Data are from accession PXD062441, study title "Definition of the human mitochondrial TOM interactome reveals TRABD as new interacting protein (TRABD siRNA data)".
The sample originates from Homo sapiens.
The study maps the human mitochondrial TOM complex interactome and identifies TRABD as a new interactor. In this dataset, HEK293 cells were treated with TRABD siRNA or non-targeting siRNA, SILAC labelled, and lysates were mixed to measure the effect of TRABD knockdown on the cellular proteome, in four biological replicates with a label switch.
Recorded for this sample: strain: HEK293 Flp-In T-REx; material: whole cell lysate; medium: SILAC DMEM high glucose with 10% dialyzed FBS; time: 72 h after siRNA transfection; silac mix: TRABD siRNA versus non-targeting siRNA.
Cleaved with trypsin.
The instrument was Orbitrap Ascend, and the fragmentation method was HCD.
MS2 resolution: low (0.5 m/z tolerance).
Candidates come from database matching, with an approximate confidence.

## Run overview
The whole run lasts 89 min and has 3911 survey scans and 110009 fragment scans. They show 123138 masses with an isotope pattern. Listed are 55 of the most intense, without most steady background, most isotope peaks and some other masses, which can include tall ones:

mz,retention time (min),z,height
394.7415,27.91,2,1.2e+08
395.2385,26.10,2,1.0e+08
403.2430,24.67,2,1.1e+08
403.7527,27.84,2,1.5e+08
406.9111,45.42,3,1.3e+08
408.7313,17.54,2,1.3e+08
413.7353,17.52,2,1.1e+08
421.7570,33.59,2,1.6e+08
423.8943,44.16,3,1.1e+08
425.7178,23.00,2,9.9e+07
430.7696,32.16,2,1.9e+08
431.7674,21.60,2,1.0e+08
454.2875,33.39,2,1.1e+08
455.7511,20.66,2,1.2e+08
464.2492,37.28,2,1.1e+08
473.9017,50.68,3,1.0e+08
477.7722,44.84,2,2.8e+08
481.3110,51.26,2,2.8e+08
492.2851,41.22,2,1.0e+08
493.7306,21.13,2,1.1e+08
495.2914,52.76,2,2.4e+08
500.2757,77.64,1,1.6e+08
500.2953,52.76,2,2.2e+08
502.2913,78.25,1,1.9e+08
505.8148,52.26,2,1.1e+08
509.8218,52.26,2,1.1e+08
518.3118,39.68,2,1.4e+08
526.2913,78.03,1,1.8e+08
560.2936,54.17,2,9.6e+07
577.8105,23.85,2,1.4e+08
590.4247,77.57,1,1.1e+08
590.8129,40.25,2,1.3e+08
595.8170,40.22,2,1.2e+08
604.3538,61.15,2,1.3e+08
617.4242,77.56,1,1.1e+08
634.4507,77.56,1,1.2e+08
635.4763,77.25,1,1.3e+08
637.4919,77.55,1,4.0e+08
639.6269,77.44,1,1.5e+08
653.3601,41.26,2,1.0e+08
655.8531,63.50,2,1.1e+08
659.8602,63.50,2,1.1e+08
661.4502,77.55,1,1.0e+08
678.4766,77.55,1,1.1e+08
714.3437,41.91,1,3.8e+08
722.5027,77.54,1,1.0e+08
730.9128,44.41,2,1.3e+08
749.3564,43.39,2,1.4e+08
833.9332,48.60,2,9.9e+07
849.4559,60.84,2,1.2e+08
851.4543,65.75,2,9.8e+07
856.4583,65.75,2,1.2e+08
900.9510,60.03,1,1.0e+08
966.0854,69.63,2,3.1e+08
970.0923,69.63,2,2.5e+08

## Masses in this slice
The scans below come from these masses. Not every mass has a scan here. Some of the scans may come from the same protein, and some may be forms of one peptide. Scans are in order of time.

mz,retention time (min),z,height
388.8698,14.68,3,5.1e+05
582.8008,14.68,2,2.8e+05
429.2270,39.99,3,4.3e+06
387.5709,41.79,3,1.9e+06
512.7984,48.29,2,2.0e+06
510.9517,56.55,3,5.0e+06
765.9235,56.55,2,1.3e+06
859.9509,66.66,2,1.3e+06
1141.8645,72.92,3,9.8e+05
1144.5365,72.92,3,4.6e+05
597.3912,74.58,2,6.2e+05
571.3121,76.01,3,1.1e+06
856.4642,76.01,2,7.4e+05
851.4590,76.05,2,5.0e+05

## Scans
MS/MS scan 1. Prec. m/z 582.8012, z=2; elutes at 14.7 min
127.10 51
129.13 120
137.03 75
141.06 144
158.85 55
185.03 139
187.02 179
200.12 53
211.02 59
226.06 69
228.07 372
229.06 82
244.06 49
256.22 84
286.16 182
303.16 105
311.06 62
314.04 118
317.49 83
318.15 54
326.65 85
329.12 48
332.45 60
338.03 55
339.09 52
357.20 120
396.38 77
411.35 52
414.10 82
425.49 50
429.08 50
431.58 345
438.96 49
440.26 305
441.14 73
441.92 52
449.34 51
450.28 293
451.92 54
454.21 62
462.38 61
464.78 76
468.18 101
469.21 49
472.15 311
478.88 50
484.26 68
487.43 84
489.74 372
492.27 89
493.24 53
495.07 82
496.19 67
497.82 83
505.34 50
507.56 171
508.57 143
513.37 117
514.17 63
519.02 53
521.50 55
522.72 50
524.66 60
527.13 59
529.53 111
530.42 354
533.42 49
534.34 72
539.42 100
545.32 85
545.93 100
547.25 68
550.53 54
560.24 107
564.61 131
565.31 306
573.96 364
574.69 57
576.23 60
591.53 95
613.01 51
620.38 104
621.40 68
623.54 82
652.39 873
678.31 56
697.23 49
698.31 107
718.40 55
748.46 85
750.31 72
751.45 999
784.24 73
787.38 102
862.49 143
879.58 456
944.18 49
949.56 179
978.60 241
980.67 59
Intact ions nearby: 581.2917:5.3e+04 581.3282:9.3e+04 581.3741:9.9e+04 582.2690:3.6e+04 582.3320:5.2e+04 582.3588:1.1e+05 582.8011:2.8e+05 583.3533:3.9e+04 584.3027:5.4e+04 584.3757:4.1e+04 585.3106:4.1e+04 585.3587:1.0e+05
Candidate: GEVQVSDK(+8.01)ER(+10.01)
Confidence: very high
Source protein: Ribosome maturation protein SBDS (SBDS, Q9Y3A5)
Assigned peaks:
- 185.03: y1
- 187.02: b2
- 286.16: b3
- 314.04: y2
- 326.65: y5²⁺
- 414.10: b4
- 440.26: y7²⁺
- 450.28: y3
- 489.74: y8²⁺
- 513.37: b5
- 547.25: y4-H2O
- 565.31: y4
- 573.96: p-H2O²⁺
- 652.39: y5
- 697.23: b7-H2O
- 698.31: b7-NH3
- 751.45: y6
- 862.49: y7-NH3
- 879.58: y7
- 978.60: y8
- 980.67: b9

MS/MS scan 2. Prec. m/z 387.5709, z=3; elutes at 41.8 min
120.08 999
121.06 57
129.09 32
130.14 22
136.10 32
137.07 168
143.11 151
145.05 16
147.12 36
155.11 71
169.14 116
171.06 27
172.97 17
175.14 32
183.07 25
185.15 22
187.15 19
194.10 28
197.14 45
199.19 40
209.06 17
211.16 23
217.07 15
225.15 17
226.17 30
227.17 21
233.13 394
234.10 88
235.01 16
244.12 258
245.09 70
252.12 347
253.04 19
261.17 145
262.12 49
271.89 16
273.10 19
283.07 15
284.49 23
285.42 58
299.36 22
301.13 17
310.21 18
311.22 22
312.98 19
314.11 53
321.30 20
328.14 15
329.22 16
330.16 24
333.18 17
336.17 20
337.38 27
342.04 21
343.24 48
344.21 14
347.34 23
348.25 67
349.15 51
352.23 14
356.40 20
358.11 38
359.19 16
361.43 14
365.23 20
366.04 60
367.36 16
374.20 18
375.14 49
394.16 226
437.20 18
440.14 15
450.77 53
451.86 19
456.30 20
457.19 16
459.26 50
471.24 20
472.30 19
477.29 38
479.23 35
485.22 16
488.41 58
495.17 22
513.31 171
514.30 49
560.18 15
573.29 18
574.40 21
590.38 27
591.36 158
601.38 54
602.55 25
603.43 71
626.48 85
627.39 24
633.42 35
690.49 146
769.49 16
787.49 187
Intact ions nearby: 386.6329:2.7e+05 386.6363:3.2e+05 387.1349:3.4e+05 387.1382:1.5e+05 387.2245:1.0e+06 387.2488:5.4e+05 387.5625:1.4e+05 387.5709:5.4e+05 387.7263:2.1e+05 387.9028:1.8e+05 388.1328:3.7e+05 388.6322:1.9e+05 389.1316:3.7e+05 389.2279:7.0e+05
Candidate: FILPVNEGK(+8.01)K(+8.01)
Confidence: very high
Source protein: Ribosome maturation protein SBDS (SBDS, Q9Y3A5)
Assigned peaks:
- 120.08: immonium F
- 137.07: y1-H2O
- 155.11: y1
- 233.13: a2
- 244.12: b2-NH3
- 261.17: b2
- 348.25: y3
- 394.16: y7²⁺
- 450.77: y8²⁺
- 459.26: y4-H2O
- 477.29: y4
- 591.36: y5
- 690.49: y6
- 787.49: y7

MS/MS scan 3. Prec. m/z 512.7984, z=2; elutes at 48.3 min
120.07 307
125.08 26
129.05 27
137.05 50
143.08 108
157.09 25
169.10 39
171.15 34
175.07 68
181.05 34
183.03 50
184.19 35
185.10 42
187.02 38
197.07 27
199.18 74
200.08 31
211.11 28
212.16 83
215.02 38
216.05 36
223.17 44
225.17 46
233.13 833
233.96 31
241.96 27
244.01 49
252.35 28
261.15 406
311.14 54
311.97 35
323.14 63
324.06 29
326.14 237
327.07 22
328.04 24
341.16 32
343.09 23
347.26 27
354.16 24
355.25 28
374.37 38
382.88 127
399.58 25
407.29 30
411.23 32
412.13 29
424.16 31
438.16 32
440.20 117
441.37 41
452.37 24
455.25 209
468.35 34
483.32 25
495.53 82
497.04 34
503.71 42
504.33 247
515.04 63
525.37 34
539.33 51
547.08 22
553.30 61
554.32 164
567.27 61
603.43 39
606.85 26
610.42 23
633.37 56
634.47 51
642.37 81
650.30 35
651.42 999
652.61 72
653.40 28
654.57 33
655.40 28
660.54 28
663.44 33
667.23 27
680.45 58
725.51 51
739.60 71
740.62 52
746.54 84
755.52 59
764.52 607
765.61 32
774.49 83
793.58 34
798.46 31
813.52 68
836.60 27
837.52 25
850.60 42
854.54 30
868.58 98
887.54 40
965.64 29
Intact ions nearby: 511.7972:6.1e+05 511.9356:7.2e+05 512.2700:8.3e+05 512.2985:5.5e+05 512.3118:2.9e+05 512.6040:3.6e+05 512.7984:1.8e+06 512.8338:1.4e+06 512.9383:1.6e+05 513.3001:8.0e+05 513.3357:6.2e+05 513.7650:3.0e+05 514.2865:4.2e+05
Against scan 2, this peptide measures about 136.11 Da lighter. Recurring here: scan 2's b2. Moved by the same mass: scan 2's y3 to 212.16 (y2 here), y4 to 341.16 (y3 here), y5 to 455.25 (y4 here), y6 to 554.32 (y5 here), y7 to 651.42 (y6 here).
Candidate: FILPVNEGK(+8.01)
Confidence: very high
Source protein: Ribosome maturation protein SBDS (SBDS, Q9Y3A5)
Assigned peaks:
- 212.16: y2
- 233.13: a2
- 261.15: b2
- 326.14: y6²⁺
- 341.16: y3
- 382.88: y7²⁺
- 455.25: y4
- 554.32: y5
- 633.37: y6-H2O
- 651.42: y6
- 652.61: y6 isotope
- 746.54: y7-H2O
- 764.52: y7
- 765.61: y7 isotope
- 813.52: b7

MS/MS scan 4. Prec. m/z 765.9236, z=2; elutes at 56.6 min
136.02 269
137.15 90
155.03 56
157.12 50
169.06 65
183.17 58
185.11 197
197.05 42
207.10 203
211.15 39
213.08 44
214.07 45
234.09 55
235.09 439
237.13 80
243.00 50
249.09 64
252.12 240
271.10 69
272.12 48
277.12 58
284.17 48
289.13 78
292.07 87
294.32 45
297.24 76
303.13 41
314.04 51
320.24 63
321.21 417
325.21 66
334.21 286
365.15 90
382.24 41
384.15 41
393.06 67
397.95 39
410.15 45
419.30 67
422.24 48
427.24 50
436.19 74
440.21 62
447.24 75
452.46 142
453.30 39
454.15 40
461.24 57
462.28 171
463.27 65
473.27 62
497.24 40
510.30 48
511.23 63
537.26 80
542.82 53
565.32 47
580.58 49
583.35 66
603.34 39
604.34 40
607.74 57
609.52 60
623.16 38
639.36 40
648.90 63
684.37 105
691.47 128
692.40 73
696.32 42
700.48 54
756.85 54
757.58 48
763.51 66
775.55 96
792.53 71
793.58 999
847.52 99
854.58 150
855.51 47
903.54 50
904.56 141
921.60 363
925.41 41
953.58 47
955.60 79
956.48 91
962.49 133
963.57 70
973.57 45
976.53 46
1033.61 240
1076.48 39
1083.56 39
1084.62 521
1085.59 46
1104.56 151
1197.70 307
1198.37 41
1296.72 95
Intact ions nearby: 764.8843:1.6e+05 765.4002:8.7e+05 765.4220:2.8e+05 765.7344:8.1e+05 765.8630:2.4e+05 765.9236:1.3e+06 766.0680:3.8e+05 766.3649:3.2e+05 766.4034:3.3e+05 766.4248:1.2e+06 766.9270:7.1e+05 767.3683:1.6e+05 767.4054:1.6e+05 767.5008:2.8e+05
Candidate: YAVLYQPLFDK(+8.01)R(+10.01)
Confidence: very high
Source protein: Nucleosome assembly protein 1-like 1 (NAP1L1, P55209)
Assigned peaks:
- 185.11: y1
- 207.10: a2
- 235.09: b2
- 321.21: y2
- 334.21: b3
- 436.19: y3
- 447.24: b4
- 452.46: y7-H2O²⁺
- 565.32: y4-H2O
- 583.35: y4
- 684.37: y11²⁺
- 775.55: y6-H2O
- 793.58: y6
- 903.54: y7-H2O
- 904.56: y7-NH3
- 921.60: y7
- 1084.62: y8
- 1085.59: y8 isotope
- 1197.70: y9
- 1296.72: y10

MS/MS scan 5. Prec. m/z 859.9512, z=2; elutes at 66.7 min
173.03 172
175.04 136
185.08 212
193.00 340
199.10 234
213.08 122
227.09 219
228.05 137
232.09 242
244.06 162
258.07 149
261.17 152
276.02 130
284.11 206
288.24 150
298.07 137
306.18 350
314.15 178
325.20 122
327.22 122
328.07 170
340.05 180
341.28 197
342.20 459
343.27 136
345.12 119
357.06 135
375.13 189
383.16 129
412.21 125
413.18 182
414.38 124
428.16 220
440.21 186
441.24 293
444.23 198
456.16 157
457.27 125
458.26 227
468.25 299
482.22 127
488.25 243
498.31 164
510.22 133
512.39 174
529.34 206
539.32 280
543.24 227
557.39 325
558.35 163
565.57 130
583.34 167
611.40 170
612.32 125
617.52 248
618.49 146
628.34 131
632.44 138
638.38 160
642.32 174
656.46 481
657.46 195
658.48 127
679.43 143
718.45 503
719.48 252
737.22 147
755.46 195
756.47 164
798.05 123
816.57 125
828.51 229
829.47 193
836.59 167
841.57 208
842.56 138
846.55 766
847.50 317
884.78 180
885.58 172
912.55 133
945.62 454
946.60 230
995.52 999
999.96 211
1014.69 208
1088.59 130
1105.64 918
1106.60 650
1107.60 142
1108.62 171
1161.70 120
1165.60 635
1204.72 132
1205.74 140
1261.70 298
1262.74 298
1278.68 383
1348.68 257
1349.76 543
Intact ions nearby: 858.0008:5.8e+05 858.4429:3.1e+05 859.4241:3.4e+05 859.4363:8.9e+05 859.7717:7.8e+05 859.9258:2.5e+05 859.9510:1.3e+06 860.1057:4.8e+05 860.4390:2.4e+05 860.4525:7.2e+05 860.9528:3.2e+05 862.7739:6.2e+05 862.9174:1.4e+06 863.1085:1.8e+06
Candidate: ILDVIGLPGEEDWPR(+10.01)
Confidence: very high
Source protein: Cyclin-dependent kinase 6 (CDK6, Q00534)
Assigned peaks:
- 185.08: y1
- 199.10: a2
- 227.09: b2
- 314.15: a3
- 342.20: b3
- 441.24: b4
- 468.25: y3
- 498.31: y8²⁺
- 583.34: y4
- 611.40: b6
- 995.52: y8
- 1108.62: y9
- 1165.60: y10
- 1278.68: y11

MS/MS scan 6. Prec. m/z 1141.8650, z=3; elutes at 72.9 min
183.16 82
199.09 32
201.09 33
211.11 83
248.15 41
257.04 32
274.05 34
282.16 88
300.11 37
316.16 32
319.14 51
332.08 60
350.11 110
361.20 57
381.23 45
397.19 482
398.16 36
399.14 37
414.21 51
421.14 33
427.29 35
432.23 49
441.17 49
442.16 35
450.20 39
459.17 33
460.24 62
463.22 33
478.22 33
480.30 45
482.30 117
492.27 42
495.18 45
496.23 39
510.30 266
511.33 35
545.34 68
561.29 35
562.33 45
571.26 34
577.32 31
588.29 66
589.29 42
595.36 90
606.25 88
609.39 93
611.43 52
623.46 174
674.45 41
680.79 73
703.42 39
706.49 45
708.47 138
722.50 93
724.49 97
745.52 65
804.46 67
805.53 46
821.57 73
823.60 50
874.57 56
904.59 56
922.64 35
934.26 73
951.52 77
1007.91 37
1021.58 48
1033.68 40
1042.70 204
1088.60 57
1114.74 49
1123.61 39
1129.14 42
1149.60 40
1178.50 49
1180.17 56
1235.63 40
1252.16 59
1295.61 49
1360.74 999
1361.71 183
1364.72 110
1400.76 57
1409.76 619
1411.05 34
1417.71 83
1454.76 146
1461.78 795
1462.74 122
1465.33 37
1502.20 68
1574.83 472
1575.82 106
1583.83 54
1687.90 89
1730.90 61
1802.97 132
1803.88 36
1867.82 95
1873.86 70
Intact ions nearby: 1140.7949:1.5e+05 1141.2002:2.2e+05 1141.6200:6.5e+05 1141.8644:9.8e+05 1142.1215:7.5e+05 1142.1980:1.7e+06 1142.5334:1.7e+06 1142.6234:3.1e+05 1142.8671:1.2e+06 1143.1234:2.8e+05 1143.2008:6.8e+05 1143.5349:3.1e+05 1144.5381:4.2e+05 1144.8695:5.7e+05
Candidate: FSDAGQPMSFVLEFHFEPNEYFTNEVLTK
Confidence: very high
Source protein: Nucleosome assembly protein 1-like 1 (NAP1L1, P55209)
Assigned peaks:
- 211.11: b4²⁺
- 248.15: y2
- 332.08: b3-H2O
- 350.11: b3
- 361.20: y3
- 421.14: b4
- 450.20: a5
- 478.22: b5
- 571.26: y5-H2O
- 588.29: b6-H2O
- 606.25: b6
- 623.46: y15³⁺
- 804.46: y7
- 951.52: y8
- 1007.91: y16²⁺
- 1129.14: y18²⁺
- 1149.60: b11-H2O
- 1178.50: y19²⁺
- 1252.16: y20²⁺
- 1295.61: y21²⁺
- 1360.74: y22²⁺ or b23²⁺
- 1409.76: y23²⁺ or b13
- 1454.76: y12
- 1502.20: y25²⁺
- 1583.83: y13
- 1730.90: y14
- 1867.82: y15

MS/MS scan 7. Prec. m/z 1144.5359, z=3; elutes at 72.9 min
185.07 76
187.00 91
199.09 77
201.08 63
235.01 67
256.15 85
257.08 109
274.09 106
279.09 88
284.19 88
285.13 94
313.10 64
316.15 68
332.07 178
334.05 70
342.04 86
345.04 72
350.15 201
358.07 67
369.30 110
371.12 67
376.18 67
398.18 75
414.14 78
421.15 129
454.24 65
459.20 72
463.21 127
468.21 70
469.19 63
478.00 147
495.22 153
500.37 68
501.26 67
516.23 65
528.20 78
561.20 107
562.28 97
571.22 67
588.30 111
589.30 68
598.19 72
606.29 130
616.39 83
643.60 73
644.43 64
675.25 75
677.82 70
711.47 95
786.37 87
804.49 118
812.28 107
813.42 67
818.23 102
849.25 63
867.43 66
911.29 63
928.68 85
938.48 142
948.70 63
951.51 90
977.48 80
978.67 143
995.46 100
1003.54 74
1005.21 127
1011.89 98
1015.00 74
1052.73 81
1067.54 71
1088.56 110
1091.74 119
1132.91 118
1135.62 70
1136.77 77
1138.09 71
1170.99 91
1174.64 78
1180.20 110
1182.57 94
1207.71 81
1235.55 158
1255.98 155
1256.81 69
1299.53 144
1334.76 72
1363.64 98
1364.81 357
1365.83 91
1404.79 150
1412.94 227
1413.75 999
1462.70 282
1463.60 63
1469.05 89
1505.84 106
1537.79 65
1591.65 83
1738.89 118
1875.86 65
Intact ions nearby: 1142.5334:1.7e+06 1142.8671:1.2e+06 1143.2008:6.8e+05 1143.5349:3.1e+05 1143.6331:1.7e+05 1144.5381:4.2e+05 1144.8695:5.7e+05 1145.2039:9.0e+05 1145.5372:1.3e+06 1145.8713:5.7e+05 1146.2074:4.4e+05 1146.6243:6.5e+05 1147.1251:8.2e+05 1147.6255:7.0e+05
Compared with scan 6, this peptide measures about 8.01 Da heavier. Shared peaks include that scan's b3, b4 and b6. Shifted by that mass: that scan's y2 to 256.15, y3 to 369.30, y12 to 1462.70, y13 to 1591.65, y14 to 1738.89.
Candidate: FSDAGQPMSFVLEFHFEPNEYFTNEVLTK(+8.01)
Confidence: very high
Source protein: Nucleosome assembly protein 1-like 1 (NAP1L1, P55209)
Assigned peaks:
- 185.07: y3²⁺
- 256.15: y2
- 332.07: b3-H2O
- 350.15: b3
- 369.30: y3
- 421.15: b4
- 468.21: y4
- 588.30: b6-H2O
- 606.29: b6
- 711.47: y6
- 938.48: y15²⁺
- 1011.89: y16²⁺
- 1067.54: y17-H2O²⁺
- 1132.91: y18²⁺
- 1182.57: y19²⁺
- 1255.98: y20²⁺
- 1299.53: y21²⁺
- 1364.81: y22²⁺
- 1404.79: y23-H2O²⁺
- 1413.75: y23²⁺
- 1462.70: y12
- 1463.60: y12 isotope
- 1591.65: y13
- 1738.89: y14
- 1875.86: y15

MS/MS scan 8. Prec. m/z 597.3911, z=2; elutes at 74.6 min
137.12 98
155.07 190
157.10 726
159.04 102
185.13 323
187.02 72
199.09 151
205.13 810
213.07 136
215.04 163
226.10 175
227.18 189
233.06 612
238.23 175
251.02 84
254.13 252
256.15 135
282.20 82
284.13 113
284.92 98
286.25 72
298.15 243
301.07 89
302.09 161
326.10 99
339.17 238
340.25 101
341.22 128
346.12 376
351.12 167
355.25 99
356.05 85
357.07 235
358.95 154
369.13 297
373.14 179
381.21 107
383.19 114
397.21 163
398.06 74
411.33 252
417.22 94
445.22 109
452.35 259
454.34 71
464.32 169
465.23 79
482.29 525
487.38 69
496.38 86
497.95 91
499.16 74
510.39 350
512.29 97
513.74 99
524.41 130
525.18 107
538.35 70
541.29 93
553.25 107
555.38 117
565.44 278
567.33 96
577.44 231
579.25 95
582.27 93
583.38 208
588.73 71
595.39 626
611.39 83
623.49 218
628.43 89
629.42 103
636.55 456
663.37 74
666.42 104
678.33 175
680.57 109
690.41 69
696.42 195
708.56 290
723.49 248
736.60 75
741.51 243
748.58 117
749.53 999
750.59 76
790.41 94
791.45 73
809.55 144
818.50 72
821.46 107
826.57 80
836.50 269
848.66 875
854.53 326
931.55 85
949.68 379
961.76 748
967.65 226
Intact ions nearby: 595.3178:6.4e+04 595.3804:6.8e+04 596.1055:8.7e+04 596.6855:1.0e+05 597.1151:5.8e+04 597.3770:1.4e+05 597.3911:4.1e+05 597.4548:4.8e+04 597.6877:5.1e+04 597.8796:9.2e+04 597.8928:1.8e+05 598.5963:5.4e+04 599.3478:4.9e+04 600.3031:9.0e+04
Candidate: TMLVLALLLAK(+8.01)
Confidence: very high
Source protein: BH3-interacting domain death agonist (BID, P55957)
Assigned peaks:
- 137.12: y1-H2O
- 155.07: y1
- 205.13: a2
- 215.04: b2-H2O
- 226.10: y2
- 233.06: b2
- 339.17: y3
- 346.12: b3
- 417.22: a4
- 445.22: b4
- 452.35: y4
- 565.44: y5
- 611.39: b6-H2O
- 629.42: b6
- 636.55: y6
- 749.53: y7
- 750.59: y7 isotope
- 848.66: y8
- 961.76: y9

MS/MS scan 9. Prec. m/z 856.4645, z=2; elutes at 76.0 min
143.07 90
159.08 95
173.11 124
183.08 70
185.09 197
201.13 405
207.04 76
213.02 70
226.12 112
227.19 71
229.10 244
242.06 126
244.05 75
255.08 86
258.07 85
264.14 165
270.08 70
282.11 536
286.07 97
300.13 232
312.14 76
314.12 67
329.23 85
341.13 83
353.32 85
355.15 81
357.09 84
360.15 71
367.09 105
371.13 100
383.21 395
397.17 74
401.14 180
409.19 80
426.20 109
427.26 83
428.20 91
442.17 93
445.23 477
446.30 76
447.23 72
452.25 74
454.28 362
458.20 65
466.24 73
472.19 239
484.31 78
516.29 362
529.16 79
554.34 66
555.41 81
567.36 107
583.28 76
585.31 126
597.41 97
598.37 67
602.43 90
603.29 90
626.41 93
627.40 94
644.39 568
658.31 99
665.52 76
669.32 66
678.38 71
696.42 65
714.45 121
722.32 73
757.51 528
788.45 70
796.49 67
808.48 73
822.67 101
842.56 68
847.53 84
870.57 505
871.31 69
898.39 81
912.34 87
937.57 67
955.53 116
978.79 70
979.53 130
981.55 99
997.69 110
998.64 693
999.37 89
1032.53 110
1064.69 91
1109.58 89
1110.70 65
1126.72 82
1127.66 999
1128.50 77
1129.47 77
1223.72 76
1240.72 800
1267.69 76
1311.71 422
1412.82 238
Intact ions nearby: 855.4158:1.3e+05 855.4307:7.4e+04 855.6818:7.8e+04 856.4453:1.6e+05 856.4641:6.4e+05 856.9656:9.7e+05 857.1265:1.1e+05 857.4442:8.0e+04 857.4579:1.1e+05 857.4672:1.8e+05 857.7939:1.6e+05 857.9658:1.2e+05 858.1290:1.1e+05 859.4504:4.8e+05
Candidate: DLATALEQLLQAYPR(+10.01)
Confidence: very high
Source protein: BH3-interacting domain death agonist (BID, P55957)
Assigned peaks:
- 185.09: y1
- 201.13: a2
- 229.10: b2
- 264.14: y2-H2O
- 282.11: y2 or b3-H2O
- 300.13: b3
- 383.21: b4-H2O
- 401.14: b4
- 428.20: y3-NH3
- 445.23: y3
- 446.30: y3 isotope
- 454.28: b5-H2O
- 472.19: b5
- 516.29: y4
- 567.36: b6-H2O
- 585.31: b6
- 626.41: y5-H2O
- 627.40: y5-NH3
- 644.39: y5
- 696.42: b7-H2O
- 714.45: b7
- 757.51: y6
- 842.56: b8
- 847.53: p-H2O²⁺
- 870.57: y7
- 937.57: b9-H2O
- 955.53: b9
- 981.55: y8-NH3
- 998.64: y8
- 1109.58: y9-H2O
- 1110.70: y9-H2O isotope
- 1127.66: y9
- 1128.50: y9 isotope
- 1223.72: y10-NH3
- 1240.72: y10
- 1267.69: b12
- 1311.71: y11
- 1412.82: y12

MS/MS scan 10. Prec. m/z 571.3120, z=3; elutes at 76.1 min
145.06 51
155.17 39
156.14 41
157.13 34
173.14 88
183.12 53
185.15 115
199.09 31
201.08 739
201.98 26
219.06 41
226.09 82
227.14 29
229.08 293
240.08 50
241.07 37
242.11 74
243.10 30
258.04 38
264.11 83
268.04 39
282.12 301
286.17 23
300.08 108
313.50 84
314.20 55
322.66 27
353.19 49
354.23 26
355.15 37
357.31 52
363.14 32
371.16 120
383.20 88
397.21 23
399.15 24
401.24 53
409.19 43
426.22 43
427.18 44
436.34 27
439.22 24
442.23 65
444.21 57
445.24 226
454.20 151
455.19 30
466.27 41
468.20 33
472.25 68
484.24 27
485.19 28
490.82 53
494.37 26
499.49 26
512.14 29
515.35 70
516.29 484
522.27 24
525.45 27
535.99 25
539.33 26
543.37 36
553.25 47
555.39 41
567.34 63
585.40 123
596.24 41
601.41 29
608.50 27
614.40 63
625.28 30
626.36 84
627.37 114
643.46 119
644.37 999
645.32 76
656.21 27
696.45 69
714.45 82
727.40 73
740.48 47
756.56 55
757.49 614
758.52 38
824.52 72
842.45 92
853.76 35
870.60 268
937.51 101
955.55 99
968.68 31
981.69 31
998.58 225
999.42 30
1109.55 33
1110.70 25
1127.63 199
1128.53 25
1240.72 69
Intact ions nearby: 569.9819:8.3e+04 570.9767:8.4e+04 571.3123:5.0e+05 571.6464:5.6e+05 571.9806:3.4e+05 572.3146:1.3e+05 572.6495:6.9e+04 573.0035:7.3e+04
Same neutral mass as scan 9, in a different charge state and at about the same time. Recurring here: scan 9's y3, y4, y5, y6, y7, y8, y9 and y10.
Candidate: DLATALEQLLQAYPR(+10.01)
Confidence: very high
Source protein: BH3-interacting domain death agonist (BID, P55957)
Assigned peaks:
- 185.15: y1
- 201.08: a2
- 229.08: b2
- 264.11: y2-H2O
- 282.12: y2
- 300.08: b3
- 383.20: b4-H2O
- 401.24: b4
- 445.24: y3
- 454.20: b5-H2O
- 455.19: b5-H2O isotope
- 472.25: b5
- 516.29: y4
- 567.34: b6-H2O
- 585.40: b6
- 626.36: y5-H2O
- 627.37: y5-NH3
- 644.37: y5
- 645.32: y5 isotope
- 714.45: b7
- 757.49: y6
- 758.52: y6 isotope
- 842.45: b8
- 870.60: y7
- 937.51: b9-H2O
- 955.55: b9
- 998.58: y8
- 999.42: y8 isotope
- 1127.63: y9
- 1128.53: y9 isotope
- 1240.72: y10

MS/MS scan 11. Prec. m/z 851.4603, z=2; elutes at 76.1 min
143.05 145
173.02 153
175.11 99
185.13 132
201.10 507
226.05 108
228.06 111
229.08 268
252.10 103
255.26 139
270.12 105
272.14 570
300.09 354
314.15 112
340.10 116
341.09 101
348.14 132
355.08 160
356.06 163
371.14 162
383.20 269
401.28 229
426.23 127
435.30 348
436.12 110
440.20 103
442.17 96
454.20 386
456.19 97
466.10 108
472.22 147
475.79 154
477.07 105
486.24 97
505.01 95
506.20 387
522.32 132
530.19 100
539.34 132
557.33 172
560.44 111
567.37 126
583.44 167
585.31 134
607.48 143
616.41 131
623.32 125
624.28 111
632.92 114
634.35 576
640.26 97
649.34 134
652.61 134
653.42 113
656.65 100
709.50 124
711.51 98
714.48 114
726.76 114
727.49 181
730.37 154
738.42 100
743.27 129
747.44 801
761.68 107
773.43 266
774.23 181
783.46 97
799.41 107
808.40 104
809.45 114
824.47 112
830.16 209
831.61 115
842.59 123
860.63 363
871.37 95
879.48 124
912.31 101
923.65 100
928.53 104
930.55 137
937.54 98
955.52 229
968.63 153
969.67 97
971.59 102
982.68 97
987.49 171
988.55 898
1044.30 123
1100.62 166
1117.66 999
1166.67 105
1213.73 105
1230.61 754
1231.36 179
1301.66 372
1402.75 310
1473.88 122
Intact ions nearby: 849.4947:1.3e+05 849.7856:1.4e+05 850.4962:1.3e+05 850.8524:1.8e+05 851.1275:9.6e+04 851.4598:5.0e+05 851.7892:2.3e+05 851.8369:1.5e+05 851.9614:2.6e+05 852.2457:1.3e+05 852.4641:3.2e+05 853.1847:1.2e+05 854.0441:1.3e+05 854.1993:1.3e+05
Compared with scan 10, the neutral mass is about 10.01 Da lighter. The peaks in common include scan 10's b2, b3, b4, b5, b6, b7 and b9. Shifted by that mass: scan 10's y1 to 175.11, y3 to 435.30, y4 to 506.20, y5 to 634.35, y6 to 747.44.
Candidate: DLATALEQLLQAYPR
Confidence: very high
Source protein: BH3-interacting domain death agonist (BID, P55957)
Assigned peaks:
- 175.11: y1
- 201.10: a2
- 229.08: b2
- 272.14: y2 or a3
- 300.09: b3
- 383.20: b4-H2O
- 401.28: b4
- 435.30: y3
- 436.12: y3 isotope
- 454.20: b5-H2O
- 472.22: b5
- 506.20: y4
- 557.33: a6
- 567.37: b6-H2O
- 585.31: b6
- 634.35: y5
- 714.48: b7
- 730.37: y6-NH3
- 747.44: y6
- 824.47: b8-H2O
- 842.59: p-H2O²⁺
- 860.63: y7
- 937.54: b9-H2O
- 955.52: b9
- 988.55: y8
- 1117.66: y9
- 1230.61: y10
- 1301.66: y11
- 1402.75: y12
- 1473.88: y13

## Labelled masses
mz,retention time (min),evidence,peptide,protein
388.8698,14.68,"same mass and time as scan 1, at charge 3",GEVQVSDK(+8.01)ER(+10.01),SBDS
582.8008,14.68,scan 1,GEVQVSDK(+8.01)ER(+10.01),SBDS
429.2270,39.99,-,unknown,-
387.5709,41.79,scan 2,FILPVNEGK(+8.01)K(+8.01),SBDS
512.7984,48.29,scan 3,FILPVNEGK(+8.01),SBDS
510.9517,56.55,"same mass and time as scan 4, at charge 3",YAVLYQPLFDK(+8.01)R(+10.01),NAP1L1
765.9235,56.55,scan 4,YAVLYQPLFDK(+8.01)R(+10.01),NAP1L1
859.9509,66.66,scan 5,ILDVIGLPGEEDWPR(+10.01),CDK6
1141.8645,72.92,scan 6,FSDAGQPMSFVLEFHFEPNEYFTNEVLTK,NAP1L1
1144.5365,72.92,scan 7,FSDAGQPMSFVLEFHFEPNEYFTNEVLTK(+8.01),NAP1L1
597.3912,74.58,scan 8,TMLVLALLLAK(+8.01),BID
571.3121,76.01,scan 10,DLATALEQLLQAYPR(+10.01),BID
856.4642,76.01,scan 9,DLATALEQLLQAYPR(+10.01),BID
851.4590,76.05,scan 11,DLATALEQLLQAYPR,BID

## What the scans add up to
- Scans 1, 2 and 3: 3 peptides of Ribosome maturation protein SBDS (SBDS, Q9Y3A5). These scans cover residues 91-100 and 176-185 of its 250 residues.
- Scans 4, 6 and 7: 2 peptides of Nucleosome assembly protein 1-like 1 (NAP1L1, P55209). These scans cover residues 106-117 and 203-231 of its 391 residues.
- Scans 8, 9, 10 and 11: 2 peptides of BH3-interacting domain death agonist (BID, P55957). These scans cover residues 126-140 and 147-157 of its 195 residues.